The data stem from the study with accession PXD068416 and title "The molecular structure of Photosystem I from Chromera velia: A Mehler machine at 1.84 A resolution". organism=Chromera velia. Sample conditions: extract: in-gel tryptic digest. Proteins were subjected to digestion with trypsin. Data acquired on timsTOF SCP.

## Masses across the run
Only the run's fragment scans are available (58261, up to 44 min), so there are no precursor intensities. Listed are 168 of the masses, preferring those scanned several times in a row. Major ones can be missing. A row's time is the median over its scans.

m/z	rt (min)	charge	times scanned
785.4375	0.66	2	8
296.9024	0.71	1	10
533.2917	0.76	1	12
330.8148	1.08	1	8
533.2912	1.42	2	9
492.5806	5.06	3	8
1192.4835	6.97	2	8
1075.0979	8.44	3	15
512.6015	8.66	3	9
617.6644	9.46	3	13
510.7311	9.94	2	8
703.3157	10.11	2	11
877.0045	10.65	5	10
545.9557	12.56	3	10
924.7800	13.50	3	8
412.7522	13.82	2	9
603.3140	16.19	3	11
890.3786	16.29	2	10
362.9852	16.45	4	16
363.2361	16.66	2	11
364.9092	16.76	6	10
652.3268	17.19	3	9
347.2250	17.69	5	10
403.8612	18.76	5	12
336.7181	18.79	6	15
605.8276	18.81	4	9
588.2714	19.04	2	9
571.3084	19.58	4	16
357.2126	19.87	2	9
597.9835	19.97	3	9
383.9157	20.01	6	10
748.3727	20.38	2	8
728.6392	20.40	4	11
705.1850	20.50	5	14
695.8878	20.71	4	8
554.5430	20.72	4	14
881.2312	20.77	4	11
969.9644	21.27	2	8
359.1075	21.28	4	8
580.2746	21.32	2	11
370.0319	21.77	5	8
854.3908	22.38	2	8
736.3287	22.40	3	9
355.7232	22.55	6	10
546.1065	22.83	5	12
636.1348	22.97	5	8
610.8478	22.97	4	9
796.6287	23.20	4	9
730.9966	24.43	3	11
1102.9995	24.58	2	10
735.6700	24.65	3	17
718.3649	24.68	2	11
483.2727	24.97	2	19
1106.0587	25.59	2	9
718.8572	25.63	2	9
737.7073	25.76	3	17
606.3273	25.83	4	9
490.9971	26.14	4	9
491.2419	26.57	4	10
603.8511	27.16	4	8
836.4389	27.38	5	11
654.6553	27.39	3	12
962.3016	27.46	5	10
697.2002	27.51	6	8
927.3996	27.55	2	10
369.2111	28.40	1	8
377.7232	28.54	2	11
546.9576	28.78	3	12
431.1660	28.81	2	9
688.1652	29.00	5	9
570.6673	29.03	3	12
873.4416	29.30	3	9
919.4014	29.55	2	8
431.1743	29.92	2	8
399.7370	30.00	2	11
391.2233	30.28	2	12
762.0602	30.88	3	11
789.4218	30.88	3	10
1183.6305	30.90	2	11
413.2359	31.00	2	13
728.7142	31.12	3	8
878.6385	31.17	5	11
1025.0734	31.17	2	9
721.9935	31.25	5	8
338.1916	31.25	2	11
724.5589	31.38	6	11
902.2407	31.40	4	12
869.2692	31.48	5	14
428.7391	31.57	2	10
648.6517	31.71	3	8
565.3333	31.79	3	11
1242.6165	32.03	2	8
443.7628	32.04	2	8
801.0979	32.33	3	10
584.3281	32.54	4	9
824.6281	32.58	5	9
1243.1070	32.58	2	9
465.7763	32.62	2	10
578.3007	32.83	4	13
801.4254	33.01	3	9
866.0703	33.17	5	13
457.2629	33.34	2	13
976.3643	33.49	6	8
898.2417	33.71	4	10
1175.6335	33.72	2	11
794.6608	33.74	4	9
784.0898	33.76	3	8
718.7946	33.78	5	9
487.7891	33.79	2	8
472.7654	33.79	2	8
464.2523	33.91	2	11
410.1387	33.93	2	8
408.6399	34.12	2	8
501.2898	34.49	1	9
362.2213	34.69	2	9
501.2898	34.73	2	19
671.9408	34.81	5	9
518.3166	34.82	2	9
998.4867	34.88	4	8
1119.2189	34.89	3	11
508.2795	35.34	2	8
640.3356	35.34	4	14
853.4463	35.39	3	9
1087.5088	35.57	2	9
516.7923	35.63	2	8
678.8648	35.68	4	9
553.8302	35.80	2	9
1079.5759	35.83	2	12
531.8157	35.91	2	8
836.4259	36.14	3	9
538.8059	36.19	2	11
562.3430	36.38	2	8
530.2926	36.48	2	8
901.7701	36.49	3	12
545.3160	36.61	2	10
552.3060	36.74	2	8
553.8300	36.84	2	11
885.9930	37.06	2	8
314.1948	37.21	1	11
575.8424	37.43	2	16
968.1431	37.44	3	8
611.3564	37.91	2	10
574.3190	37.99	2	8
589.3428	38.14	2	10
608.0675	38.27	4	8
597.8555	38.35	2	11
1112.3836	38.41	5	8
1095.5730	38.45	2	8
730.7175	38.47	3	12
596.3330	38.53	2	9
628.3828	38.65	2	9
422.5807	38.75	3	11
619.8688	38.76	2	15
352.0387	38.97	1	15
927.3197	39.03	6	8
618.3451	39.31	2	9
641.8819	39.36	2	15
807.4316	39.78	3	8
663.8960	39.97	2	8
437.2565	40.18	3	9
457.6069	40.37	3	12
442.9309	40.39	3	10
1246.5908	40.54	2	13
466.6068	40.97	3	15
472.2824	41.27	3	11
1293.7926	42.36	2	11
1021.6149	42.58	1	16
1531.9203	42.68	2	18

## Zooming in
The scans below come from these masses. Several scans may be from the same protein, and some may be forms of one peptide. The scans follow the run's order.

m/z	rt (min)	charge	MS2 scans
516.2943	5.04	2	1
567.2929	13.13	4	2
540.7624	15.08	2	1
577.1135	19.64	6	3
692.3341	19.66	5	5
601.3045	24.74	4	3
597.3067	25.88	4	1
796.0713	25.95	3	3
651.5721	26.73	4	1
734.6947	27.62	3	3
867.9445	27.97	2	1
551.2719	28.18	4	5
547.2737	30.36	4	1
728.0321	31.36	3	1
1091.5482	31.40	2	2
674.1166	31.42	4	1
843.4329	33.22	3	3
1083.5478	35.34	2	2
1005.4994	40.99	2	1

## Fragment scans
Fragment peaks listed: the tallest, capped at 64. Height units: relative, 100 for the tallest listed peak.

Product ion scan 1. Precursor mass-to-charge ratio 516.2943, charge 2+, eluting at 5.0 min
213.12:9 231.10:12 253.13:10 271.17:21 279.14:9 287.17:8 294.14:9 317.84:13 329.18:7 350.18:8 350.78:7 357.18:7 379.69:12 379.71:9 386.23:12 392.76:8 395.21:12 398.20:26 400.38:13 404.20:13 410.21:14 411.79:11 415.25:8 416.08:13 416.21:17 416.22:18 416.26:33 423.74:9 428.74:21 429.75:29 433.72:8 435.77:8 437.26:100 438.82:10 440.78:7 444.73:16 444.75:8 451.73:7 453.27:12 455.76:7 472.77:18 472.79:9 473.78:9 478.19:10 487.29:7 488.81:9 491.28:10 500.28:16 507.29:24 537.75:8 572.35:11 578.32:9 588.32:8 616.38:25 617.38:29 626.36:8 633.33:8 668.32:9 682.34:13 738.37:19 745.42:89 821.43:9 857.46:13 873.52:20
Proposed sequence: SAKEVTQLR [high, 99%]
Peak identities:
271.17  y2-NH3+
287.17  b3+
329.18  int(AKE)
398.20  b4-H2O+
416.22  b4+
416.26  y3+
428.74  y7-NH3++
437.26  y7++
472.77  y8++
500.28  y4-NH3+
507.29  prec-H2O++
616.38  y5+
745.42  y6+
857.46  b8+
873.52  y7+

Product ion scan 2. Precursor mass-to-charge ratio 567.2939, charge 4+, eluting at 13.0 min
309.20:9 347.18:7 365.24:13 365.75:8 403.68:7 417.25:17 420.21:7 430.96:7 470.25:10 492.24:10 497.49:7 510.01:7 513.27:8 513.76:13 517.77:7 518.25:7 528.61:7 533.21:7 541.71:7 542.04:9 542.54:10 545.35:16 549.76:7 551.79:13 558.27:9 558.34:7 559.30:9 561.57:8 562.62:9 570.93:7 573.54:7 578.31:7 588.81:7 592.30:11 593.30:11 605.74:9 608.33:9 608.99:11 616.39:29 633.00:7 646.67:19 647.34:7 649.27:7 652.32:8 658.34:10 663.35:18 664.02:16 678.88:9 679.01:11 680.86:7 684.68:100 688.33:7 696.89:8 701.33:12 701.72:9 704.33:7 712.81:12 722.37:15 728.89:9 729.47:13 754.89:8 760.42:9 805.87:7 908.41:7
Proposed sequence: TLNDM(ox)RQEYEQLIAKNRK [high, 99%]
Peak identities:
365.24  y6++
417.25  y3+
513.76  y16++++
533.21  int(NDM(ox)R)
545.35  y4+
608.33  y14+++
616.39  y5+
646.67  y15+++
684.68  y16+++
712.81  b11++
722.37  y17+++
729.47  y6+
760.42  y12++

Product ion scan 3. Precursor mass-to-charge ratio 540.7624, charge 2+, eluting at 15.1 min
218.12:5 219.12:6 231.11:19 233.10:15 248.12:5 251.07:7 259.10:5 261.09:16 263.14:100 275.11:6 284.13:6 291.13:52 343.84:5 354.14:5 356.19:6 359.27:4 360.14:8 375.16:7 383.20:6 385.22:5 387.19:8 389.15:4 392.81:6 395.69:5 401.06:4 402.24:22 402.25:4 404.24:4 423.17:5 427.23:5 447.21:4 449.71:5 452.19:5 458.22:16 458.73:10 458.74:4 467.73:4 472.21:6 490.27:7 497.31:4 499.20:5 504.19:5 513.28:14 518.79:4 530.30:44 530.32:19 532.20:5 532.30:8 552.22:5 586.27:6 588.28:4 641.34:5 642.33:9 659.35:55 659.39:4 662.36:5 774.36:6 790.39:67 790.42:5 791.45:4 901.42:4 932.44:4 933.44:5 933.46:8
Proposed sequence: FE(me)MEQNLR [fairly high, 90%]
Peak identities:
233.10  int(ME-CO)
261.09  int(ME)
263.14  a2+
291.13  b2+
385.22  y3-NH3+
387.19  y6-NH3++
389.15  int(MEQ)
395.69  y6++
402.24  y3+
458.22  y7-H2O++
513.28  y4-NH3+
530.30  y4+
641.34  y5-H2O+
642.33  y5-NH3+
659.35  y5+
790.39  y6+
933.44  y7+

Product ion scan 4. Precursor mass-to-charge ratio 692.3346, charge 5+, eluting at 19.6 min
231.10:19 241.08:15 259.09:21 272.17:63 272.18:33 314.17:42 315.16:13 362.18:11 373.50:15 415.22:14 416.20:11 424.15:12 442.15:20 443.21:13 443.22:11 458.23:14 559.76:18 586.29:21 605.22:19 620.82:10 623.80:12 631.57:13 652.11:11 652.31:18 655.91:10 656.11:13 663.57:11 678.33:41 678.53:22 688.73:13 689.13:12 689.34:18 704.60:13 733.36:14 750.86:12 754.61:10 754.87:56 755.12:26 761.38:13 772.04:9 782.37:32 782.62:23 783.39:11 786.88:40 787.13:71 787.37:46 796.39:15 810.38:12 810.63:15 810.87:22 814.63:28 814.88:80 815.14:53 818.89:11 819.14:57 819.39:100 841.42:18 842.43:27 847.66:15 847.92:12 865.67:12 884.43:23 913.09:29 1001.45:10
Proposed sequence: ALEESNYELEGKIKEWYEKHGNSHQGEPR [fairly high, 90%]
Peak identities:
272.17  y2+
314.17  b3+
362.18  y6++
373.50  y10+++
415.22  a4+
416.20  y11+++
443.21  b4+
458.23  y4+
559.76  y10++
586.29  y5+
623.80  y11++
688.73  prec-H2O^5
810.38  y7+
841.42  y21+++
884.43  y22+++

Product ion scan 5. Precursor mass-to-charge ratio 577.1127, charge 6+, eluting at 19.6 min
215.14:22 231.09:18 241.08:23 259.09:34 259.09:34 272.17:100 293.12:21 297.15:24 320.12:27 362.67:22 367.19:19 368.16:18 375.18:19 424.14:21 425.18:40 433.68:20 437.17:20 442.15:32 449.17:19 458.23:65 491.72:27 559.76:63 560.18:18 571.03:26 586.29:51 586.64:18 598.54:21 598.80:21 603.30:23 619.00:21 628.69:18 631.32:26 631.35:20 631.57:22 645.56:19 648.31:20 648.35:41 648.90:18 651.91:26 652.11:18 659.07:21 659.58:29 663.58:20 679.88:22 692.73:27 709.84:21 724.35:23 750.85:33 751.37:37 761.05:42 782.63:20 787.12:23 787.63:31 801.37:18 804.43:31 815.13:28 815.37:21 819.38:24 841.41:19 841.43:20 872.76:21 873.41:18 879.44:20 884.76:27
The same neutral mass as scan 4, at another charge and at about the same time. The peaks in common include scan 4's y2+, y4+, y5+, y10++ and y21+++.
Proposed sequence: ALEESNYELEGKIKEWYEKHGNSHQGEPR [low, 60%] / another sequence or form [low, 40%]
Peak identities:
272.17  y2+
458.23  y4+
559.76  y10++
586.29  y5+
841.43  y21+++

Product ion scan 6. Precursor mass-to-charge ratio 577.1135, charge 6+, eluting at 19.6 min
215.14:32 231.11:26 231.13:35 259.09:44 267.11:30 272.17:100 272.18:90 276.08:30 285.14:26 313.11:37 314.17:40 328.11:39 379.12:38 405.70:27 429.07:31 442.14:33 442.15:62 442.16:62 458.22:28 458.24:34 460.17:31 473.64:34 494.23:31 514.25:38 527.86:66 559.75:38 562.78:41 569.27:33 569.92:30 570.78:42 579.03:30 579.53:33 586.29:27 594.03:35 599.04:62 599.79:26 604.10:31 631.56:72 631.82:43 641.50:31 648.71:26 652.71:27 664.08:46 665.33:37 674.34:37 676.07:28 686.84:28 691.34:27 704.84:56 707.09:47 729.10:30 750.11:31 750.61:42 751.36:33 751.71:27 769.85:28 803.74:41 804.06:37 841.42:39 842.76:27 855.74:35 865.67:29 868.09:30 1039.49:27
Same neutral mass as scan 4, in a different charge state and at about the same time. The peaks in common include scan 4's b3+, y2+, y4+, y5+, y10++ and y21+++.
Proposed sequence: ALEESNYELEGKIKEWYEKHGNSHQGEPR [fairly high, 90%]
Peak identities:
272.17  y2+
285.14  y5-NH3++
314.17  b3+
405.70  y7++
458.24  y4+
559.75  y10++
569.27  y5-NH3+
586.29  y5+
769.85  y13++
803.74  y20+++
841.42  y21+++
1039.49  y17-NH3++

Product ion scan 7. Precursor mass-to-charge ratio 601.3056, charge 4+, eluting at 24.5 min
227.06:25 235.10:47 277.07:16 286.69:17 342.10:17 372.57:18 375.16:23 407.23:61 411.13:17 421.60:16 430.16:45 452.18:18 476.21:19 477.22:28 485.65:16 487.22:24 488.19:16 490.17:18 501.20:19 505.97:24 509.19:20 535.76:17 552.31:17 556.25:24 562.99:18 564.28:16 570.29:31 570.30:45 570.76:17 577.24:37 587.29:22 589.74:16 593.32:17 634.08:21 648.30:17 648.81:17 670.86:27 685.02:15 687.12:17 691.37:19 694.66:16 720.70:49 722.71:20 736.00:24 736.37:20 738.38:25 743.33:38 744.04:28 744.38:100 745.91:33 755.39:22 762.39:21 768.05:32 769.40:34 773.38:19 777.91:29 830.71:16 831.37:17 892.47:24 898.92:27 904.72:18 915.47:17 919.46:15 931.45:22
Proposed sequence: TAAENDFVTLKKDVDNAYM(ox)IK [fairly high, 90%]
Peak identities:
407.23  y3+
430.16  int(AEND)
487.22  b5+
570.30  y4+
587.29  b11-NH3++
670.86  y11++
744.04  y19+++
755.39  y6+
769.40  y13-NH3++
777.91  y13++
831.37  b8-NH3+
892.47  y15-NH3++

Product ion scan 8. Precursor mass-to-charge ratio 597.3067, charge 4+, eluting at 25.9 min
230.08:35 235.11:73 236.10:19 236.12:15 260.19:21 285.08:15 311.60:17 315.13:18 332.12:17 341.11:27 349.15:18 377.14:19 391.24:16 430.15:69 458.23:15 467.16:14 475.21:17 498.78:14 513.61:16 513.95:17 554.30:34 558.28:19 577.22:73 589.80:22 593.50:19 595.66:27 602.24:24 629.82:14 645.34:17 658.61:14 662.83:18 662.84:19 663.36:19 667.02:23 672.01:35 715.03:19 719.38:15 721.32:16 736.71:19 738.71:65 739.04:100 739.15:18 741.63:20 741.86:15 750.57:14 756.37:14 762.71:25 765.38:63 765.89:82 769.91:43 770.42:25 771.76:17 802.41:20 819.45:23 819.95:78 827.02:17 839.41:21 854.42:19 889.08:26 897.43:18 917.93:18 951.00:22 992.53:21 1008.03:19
Against scan 7, the neutral mass is about 16.00 Da lighter. Shifted by that mass, divided by the ion's charge: that scan's y3+ to 391.24, y4+ to 554.30, y13++ to 769.91, y19+++ to 738.71.
Proposed sequence: TAAENDFVTLKKDVDNAYMIK [high, 99%]
Peak identities:
260.19  y2+
315.13  int(AEN)
349.15  int(NAY)
391.24  y3+
430.15  int(AEND)
458.23  int(KDVD)
513.61  y13+++
554.30  y4+
589.80  y10-H2O++
595.66  y15+++
602.24  b6+
662.84  y11++
672.01  y17+++
715.03  y18+++
719.38  y12++
738.71  y19+++
739.04  y19+++ isotope
769.91  y13++
819.45  y14++
854.42  y7+

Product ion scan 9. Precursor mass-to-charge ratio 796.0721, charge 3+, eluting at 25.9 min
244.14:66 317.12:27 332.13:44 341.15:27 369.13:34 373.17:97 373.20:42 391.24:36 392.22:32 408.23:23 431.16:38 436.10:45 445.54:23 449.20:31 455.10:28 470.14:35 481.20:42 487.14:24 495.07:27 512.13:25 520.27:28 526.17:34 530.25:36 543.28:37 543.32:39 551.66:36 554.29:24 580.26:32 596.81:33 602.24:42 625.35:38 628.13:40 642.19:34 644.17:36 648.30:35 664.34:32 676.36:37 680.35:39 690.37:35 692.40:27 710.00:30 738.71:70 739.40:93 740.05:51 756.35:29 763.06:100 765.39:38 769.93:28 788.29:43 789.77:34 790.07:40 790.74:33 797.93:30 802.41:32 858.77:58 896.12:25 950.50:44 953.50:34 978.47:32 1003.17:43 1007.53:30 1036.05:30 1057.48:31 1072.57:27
Same neutral mass as scan 8, in a different charge state and at about the same time. The peaks in common include that scan's b6+, y3+, y4+ and y19+++.
Proposed sequence: TAAENDFVTLKKDVDNAYMIK [fairly high, 90%]
Peak identities:
373.17  b4+
391.24  y3+
554.29  y4+
602.24  b6+
625.35  y5+
738.71  y19+++
739.40  y6+
769.93  y13++
790.07  prec-H2O+++
950.50  y16++
1007.53  y17++

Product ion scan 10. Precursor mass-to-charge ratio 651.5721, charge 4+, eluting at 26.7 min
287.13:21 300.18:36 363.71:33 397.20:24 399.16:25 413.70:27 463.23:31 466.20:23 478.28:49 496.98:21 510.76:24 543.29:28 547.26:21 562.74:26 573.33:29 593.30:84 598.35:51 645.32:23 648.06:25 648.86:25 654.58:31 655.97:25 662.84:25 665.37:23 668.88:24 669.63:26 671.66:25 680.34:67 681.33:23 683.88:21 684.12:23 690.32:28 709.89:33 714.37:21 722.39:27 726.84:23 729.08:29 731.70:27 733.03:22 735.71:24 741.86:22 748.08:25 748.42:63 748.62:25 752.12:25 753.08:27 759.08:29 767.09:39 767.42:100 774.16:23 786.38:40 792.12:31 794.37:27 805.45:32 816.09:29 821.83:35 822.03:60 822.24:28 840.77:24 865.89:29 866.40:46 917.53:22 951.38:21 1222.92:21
Proposed sequence: KAVLGEQFDFDRQQFNSDGVFR [fairly high, 90%]
Source protein: Photosystem II CP47 reaction center protein (psbB, D9IXH8, Chromera velia)
Peak identities:
363.71  b7++
478.28  y4+
593.30  y5+
598.35  b6+
680.34  y6+
794.37  y7+
865.89  y14++
866.40  y14++ isotope

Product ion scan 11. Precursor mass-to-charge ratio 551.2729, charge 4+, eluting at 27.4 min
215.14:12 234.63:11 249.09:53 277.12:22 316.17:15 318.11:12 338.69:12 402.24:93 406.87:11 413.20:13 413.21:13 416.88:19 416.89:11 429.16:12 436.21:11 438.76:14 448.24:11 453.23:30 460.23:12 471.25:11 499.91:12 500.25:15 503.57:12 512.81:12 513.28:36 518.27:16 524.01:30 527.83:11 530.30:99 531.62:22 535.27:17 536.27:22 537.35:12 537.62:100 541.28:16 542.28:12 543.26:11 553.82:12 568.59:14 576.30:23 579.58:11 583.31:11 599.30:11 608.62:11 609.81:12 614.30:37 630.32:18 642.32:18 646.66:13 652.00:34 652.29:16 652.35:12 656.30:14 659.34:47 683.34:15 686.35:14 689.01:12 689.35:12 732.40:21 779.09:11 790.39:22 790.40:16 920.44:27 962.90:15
Relative to scan 3, the neutral mass is about 1121.55 Da heavier. The peaks in common include scan 3's y3+, y4+, y5+ and y6+.
Proposed sequence: M(ox)TLDDFRIKFEMEQNLR [high, 99%]
Peak identities:
215.14  int(TL)
249.09  b2+
277.12  int(FE)
402.24  y3+
513.28  y4-NH3+
530.30  y4+
535.27  prec-CH4SO++++
537.62  y12+++
614.30  y14+++
642.32  b10++
652.00  y15+++
659.34  y5+
732.40  y11++
790.39  y6+

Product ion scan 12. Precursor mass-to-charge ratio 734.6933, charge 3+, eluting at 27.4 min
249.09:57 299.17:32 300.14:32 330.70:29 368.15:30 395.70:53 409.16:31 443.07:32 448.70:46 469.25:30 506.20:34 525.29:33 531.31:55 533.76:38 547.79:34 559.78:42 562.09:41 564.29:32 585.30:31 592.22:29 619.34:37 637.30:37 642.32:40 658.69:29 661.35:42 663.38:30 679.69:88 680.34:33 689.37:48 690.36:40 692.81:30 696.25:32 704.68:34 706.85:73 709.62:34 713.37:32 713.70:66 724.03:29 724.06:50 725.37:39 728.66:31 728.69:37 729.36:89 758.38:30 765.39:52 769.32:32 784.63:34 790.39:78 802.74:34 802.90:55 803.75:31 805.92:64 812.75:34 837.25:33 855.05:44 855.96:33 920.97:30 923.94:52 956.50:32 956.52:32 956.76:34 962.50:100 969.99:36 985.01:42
The same neutral mass as scan 11, in a different charge state and at about the same time. The peaks in common include that scan's b2+, b10++ and y6+.
Proposed sequence: M(ox)TLDDFRIKFEMEQNLR [fairly high, 90%]
Peak identities:
249.09  b2+
395.70  y6++
533.76  y8++
559.78  b9-H2O++
592.22  b5+
642.32  b10++
706.85  b11++
713.37  prec-CH4SO+++
713.70  prec-CH4SO+++ isotope
728.69  prec-H2O+++
790.39  y6+
805.92  y12++
920.97  y14++

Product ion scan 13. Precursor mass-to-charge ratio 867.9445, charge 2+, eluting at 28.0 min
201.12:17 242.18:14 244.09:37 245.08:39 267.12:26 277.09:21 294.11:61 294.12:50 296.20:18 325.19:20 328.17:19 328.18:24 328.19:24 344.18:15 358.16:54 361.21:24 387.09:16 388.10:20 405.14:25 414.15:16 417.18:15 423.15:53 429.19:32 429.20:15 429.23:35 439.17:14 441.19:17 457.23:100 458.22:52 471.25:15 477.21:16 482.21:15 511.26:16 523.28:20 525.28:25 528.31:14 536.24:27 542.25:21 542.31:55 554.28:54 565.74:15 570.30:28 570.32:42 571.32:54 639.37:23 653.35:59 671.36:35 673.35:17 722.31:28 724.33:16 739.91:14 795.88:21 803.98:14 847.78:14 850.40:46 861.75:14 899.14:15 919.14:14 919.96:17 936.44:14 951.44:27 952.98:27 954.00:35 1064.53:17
Proposed sequence: VLDELTLTKADLEM(ox)Q [high, 99%]
Peak identities:
277.09  y2-NH3+
294.12  y2+
328.18  b3+
344.18  int(ELT)
405.14  y3-H2O+
417.18  y7-NH3++
423.15  y3+
429.20  int(ADLE)
457.23  b4+
471.25  int(LDEL)
536.24  y4+
570.32  b5+
653.35  b6-H2O+
671.36  b6+
722.31  y6+
850.40  y7+
951.44  y8+
1064.53  y9+

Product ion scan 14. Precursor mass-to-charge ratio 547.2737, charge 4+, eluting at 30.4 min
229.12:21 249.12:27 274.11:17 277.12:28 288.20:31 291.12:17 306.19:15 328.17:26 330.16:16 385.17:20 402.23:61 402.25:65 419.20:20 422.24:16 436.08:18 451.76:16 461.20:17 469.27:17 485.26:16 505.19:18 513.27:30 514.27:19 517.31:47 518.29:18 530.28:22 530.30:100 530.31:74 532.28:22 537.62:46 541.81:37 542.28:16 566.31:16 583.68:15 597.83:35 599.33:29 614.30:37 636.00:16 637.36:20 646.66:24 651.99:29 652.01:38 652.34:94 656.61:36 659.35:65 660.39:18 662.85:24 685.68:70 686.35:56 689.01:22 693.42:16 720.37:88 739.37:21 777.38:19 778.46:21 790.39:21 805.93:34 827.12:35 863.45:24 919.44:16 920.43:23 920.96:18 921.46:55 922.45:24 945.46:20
Against scan 12, the neutral mass is about 15.99 Da lighter. The peaks in common include that scan's y6+, y12++ and y14++.
Proposed sequence: MTLDDFRIKFEMEQNLR [high, 99%]
Peak identities:
288.20  y2+
328.17  b3-H2O+
402.25  y3+
419.20  int(DFR)
461.20  b4+
513.27  y4-NH3+
530.30  y4+
537.62  y12+++
614.30  y14+++
652.01  y15+++
659.35  y5+
685.68  y16+++
790.39  y6+
805.93  y12++
863.45  y13++
919.44  y7+
920.96  y14++

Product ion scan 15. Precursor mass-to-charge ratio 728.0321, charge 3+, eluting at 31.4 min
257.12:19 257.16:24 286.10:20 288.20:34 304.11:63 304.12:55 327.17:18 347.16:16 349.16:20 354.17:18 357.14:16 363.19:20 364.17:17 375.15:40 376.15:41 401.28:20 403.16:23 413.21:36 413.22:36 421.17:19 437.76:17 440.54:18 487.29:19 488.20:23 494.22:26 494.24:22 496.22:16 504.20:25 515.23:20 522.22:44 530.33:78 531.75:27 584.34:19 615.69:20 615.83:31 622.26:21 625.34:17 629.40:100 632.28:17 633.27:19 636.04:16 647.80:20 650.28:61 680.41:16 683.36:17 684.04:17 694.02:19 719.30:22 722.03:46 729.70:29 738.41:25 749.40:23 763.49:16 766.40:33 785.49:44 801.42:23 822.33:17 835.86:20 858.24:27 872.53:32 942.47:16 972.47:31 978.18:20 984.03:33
Proposed sequence: TSDAFQGGGIQM(ox)TSGVVELLR [high, 99%]
Source protein: Photosystem I P700 chlorophyll a apoprotein A1 (psaA, D9IXH7, Chromera velia)
Peak identities:
257.16  y4-NH3++
286.10  b3-H2O+
288.20  y2+
304.12  b3+
357.14  b4-H2O+
375.15  b4+
401.28  y3+
487.29  y9++
494.22  a5+
504.20  b5-H2O+
522.22  b5+
530.33  y4+
615.83  y11-H2O++
629.40  y5+
632.28  b6-H2O+
650.28  b6+
722.03  prec-H2O+++
738.41  y14++
785.49  y7+
872.53  y8+

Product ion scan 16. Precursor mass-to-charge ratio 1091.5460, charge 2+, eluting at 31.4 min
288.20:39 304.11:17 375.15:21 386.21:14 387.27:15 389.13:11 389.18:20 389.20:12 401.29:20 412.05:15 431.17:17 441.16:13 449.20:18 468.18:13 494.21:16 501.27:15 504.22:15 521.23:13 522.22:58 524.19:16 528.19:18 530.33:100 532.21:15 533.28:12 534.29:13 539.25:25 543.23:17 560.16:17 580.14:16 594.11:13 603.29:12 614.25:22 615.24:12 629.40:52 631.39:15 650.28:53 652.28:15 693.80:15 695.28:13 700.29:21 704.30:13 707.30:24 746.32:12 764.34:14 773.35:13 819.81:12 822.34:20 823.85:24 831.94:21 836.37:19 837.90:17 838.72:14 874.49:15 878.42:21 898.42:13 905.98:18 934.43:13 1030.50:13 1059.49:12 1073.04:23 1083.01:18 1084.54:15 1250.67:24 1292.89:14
The same neutral mass as scan 15, in a different charge state and at about the same time. Recurring here: scan 15's b3+, b4+, b5+, b6+, y2+, y3+, y4+ and y5+.
Proposed sequence: TSDAFQGGGIQM(ox)TSGVVELLR [high, 99%]
Source protein: Photosystem I P700 chlorophyll a apoprotein A1 (psaA, D9IXH7, Chromera velia)
Peak identities:
288.20  y2+
304.11  b3+
375.15  b4+
401.29  y3+
522.22  b5+
530.33  y4+
629.40  y5+
650.28  b6+
707.30  b7+
746.32  b8-H2O+
764.34  b8+
934.43  b10+
1083.01  prec-NH3++

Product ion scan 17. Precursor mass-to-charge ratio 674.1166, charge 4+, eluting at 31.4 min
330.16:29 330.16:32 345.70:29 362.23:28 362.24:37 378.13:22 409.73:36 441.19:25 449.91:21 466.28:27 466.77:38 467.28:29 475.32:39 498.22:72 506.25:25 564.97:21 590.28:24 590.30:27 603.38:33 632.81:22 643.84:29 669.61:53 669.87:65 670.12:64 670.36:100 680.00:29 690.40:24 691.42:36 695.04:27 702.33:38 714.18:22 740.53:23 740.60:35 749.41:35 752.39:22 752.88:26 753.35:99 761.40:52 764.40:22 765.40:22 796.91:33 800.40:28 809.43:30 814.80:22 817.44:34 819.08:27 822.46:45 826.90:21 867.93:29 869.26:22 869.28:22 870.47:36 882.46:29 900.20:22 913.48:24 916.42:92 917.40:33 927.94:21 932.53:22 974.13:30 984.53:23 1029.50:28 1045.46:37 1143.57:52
Proposed sequence: EVTQ(deam)LRHGVQELEIELQSQLSKK [very low, 35%] / EVTQLRHGVQ(deam)ELEIELQSQLSKK [very low, 25%] / EVTQLRHGVQELEIELQ(deam)SQLSKK [very low, 20%] / EVTQLRHGVQELEIELQSQLSKK at M+1 [very low, 5%] / another sequence or form [very low, 15%]
Peak identities for the first candidate:
330.16  b3+
345.70  y6++
362.24  y3+
409.73  y7++
441.19  b4-H2O+
466.28  y8++
475.32  y4+
603.38  y5+
669.61  prec-H2O++++
669.87  prec-NH3++++
670.12  prec-NH3++++ isotope
670.36  prec-NH3++++ 2nd isotope
752.39  b13-NH3++
764.40  y13-NH3++
817.44  b14++
822.46  y21+++

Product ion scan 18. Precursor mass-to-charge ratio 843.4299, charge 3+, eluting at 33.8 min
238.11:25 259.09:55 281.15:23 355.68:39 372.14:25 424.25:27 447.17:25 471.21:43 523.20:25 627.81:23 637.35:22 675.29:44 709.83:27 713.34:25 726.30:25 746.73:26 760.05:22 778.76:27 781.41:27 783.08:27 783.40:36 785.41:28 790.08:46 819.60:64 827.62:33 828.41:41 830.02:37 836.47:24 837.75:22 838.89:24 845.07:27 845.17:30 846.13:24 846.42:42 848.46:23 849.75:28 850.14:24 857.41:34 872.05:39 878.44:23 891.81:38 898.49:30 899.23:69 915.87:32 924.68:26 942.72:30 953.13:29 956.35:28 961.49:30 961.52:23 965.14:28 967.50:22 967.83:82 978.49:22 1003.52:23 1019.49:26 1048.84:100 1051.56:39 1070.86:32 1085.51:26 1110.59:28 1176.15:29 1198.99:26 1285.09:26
Proposed sequence: none found

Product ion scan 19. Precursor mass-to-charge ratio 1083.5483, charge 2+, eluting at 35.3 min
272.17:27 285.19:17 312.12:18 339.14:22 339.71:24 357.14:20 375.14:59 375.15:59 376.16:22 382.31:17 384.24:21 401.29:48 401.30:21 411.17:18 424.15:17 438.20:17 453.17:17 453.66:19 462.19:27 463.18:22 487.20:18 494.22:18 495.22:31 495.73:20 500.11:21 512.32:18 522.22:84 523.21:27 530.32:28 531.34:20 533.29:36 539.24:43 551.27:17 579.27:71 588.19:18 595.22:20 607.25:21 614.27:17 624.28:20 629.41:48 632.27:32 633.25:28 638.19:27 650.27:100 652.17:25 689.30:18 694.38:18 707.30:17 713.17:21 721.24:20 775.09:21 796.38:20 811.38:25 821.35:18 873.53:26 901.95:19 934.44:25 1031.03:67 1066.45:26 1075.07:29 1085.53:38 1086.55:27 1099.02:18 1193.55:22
Against scan 15, the neutral mass is about 15.99 Da lighter. Recurring here: that scan's b4+, b5+, b6+, y3+, y4+ and y5+.
Proposed sequence: TSDAFQGGGIQMTSGVVELLR [fairly high, 90%]
Source protein: Photosystem I P700 chlorophyll a apoprotein A1 (psaA, D9IXH7, Chromera velia)
Peak identities:
357.14  b4-H2O+
375.15  b4+
401.29  y3+
512.32  y4-H2O+
522.22  b5+
530.32  y4+
629.41  y5+
632.27  b6-H2O+
633.25  b6-NH3+
650.27  b6+
689.30  b7-H2O+
707.30  b7+
821.35  b9+
934.44  b10+

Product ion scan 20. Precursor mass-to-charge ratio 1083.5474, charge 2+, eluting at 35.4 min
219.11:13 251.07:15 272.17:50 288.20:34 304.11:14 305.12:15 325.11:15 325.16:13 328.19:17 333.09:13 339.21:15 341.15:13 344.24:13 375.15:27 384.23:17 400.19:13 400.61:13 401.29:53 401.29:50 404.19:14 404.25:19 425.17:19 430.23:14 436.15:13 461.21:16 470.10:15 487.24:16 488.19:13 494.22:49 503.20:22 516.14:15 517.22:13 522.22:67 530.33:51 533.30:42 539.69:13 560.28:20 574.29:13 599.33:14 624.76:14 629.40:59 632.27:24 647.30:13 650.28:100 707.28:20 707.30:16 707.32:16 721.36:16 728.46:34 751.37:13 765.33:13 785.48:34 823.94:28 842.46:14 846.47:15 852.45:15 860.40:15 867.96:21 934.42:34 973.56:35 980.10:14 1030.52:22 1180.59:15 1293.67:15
Same precursor as scan 19 and at about the same time. The peaks in common include scan 19's b4+, b5+, b6+, b7+, y3+, y4+ and y5+.
Proposed sequence: TSDAFQGGGIQMTSGVVELLR [high, 99%]
Source protein: Photosystem I P700 chlorophyll a apoprotein A1 (psaA, D9IXH7, Chromera velia)
Peak identities:
288.20  y2+
375.15  b4+
401.29  y3+
404.19  int(AFQG)
494.22  a5+
522.22  b5+
530.33  y4+
629.40  y5+
632.27  b6-H2O+
650.28  b6+
707.30  b7+
728.46  y6+
785.48  y7+
934.42  b10+
973.56  y9+

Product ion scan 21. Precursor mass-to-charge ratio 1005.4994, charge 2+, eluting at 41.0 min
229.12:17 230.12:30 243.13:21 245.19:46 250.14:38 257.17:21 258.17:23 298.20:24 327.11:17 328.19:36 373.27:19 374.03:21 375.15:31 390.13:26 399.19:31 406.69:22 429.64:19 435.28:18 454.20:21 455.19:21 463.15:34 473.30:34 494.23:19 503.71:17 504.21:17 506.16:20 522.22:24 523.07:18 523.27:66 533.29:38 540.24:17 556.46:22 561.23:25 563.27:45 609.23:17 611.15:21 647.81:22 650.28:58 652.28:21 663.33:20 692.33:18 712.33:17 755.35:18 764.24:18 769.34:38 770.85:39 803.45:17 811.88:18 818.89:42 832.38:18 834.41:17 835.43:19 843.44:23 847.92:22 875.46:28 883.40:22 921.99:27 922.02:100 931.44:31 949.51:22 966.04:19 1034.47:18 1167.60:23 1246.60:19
Compared with scan 20, the neutral mass is about 156.10 Da lighter. Recurring here: that scan's b4+, b5+ and b6+. Moved by the same mass: scan 20's y3+ to 245.19 (y2+ here), y5+ to 473.30 (y4+ here).
Proposed sequence: TSDAFQGGGIQMTSGVVELL [fairly high, 85%] / another sequence or form [very low, 15%]
Source protein: Photosystem I P700 chlorophyll a apoprotein A1 (psaA, D9IXH7, Chromera velia)
Peak identities:
245.19  y2+
375.15  b4+
473.30  y4+
494.23  a5+
504.21  b5-H2O+
522.22  b5+
650.28  b6+

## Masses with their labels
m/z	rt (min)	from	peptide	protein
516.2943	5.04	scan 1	SAKEVTQLR	-
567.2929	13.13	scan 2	TLNDM(ox)RQEYEQLIAKNRK	-
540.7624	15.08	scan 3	FE(me)MEQNLR	-
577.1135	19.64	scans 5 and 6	ALEESNYELEGKIKEWYEKHGNSHQGEPR	-
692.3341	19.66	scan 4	ALEESNYELEGKIKEWYEKHGNSHQGEPR	-
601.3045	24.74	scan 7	TAAENDFVTLKKDVDNAYM(ox)IK	-
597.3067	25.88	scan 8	TAAENDFVTLKKDVDNAYMIK	-
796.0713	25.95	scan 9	TAAENDFVTLKKDVDNAYMIK	-
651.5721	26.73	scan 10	KAVLGEQFDFDRQQFNSDGVFR	psbB
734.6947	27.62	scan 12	M(ox)TLDDFRIKFEMEQNLR	-
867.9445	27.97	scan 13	VLDELTLTKADLEM(ox)Q	-
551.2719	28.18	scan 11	M(ox)TLDDFRIKFEMEQNLR	-
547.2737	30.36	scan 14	MTLDDFRIKFEMEQNLR	-
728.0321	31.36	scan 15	TSDAFQGGGIQM(ox)TSGVVELLR	psaA
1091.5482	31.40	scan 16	TSDAFQGGGIQM(ox)TSGVVELLR	psaA
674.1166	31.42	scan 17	EVTQ(deam)LRHGVQELEIELQSQLSKK (only a guess)	-
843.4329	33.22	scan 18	unassigned	-
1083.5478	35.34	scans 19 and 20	TSDAFQGGGIQMTSGVVELLR	psaA
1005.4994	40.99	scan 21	TSDAFQGGGIQMTSGVVELL	psaA

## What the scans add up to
- Scans 15, 16, 19, 20 and 21: 2 peptides of Photosystem I P700 chlorophyll a apoprotein A1 (psaA, D9IXH7, Chromera velia). These scans cover residues 87-107 of its 270 residues.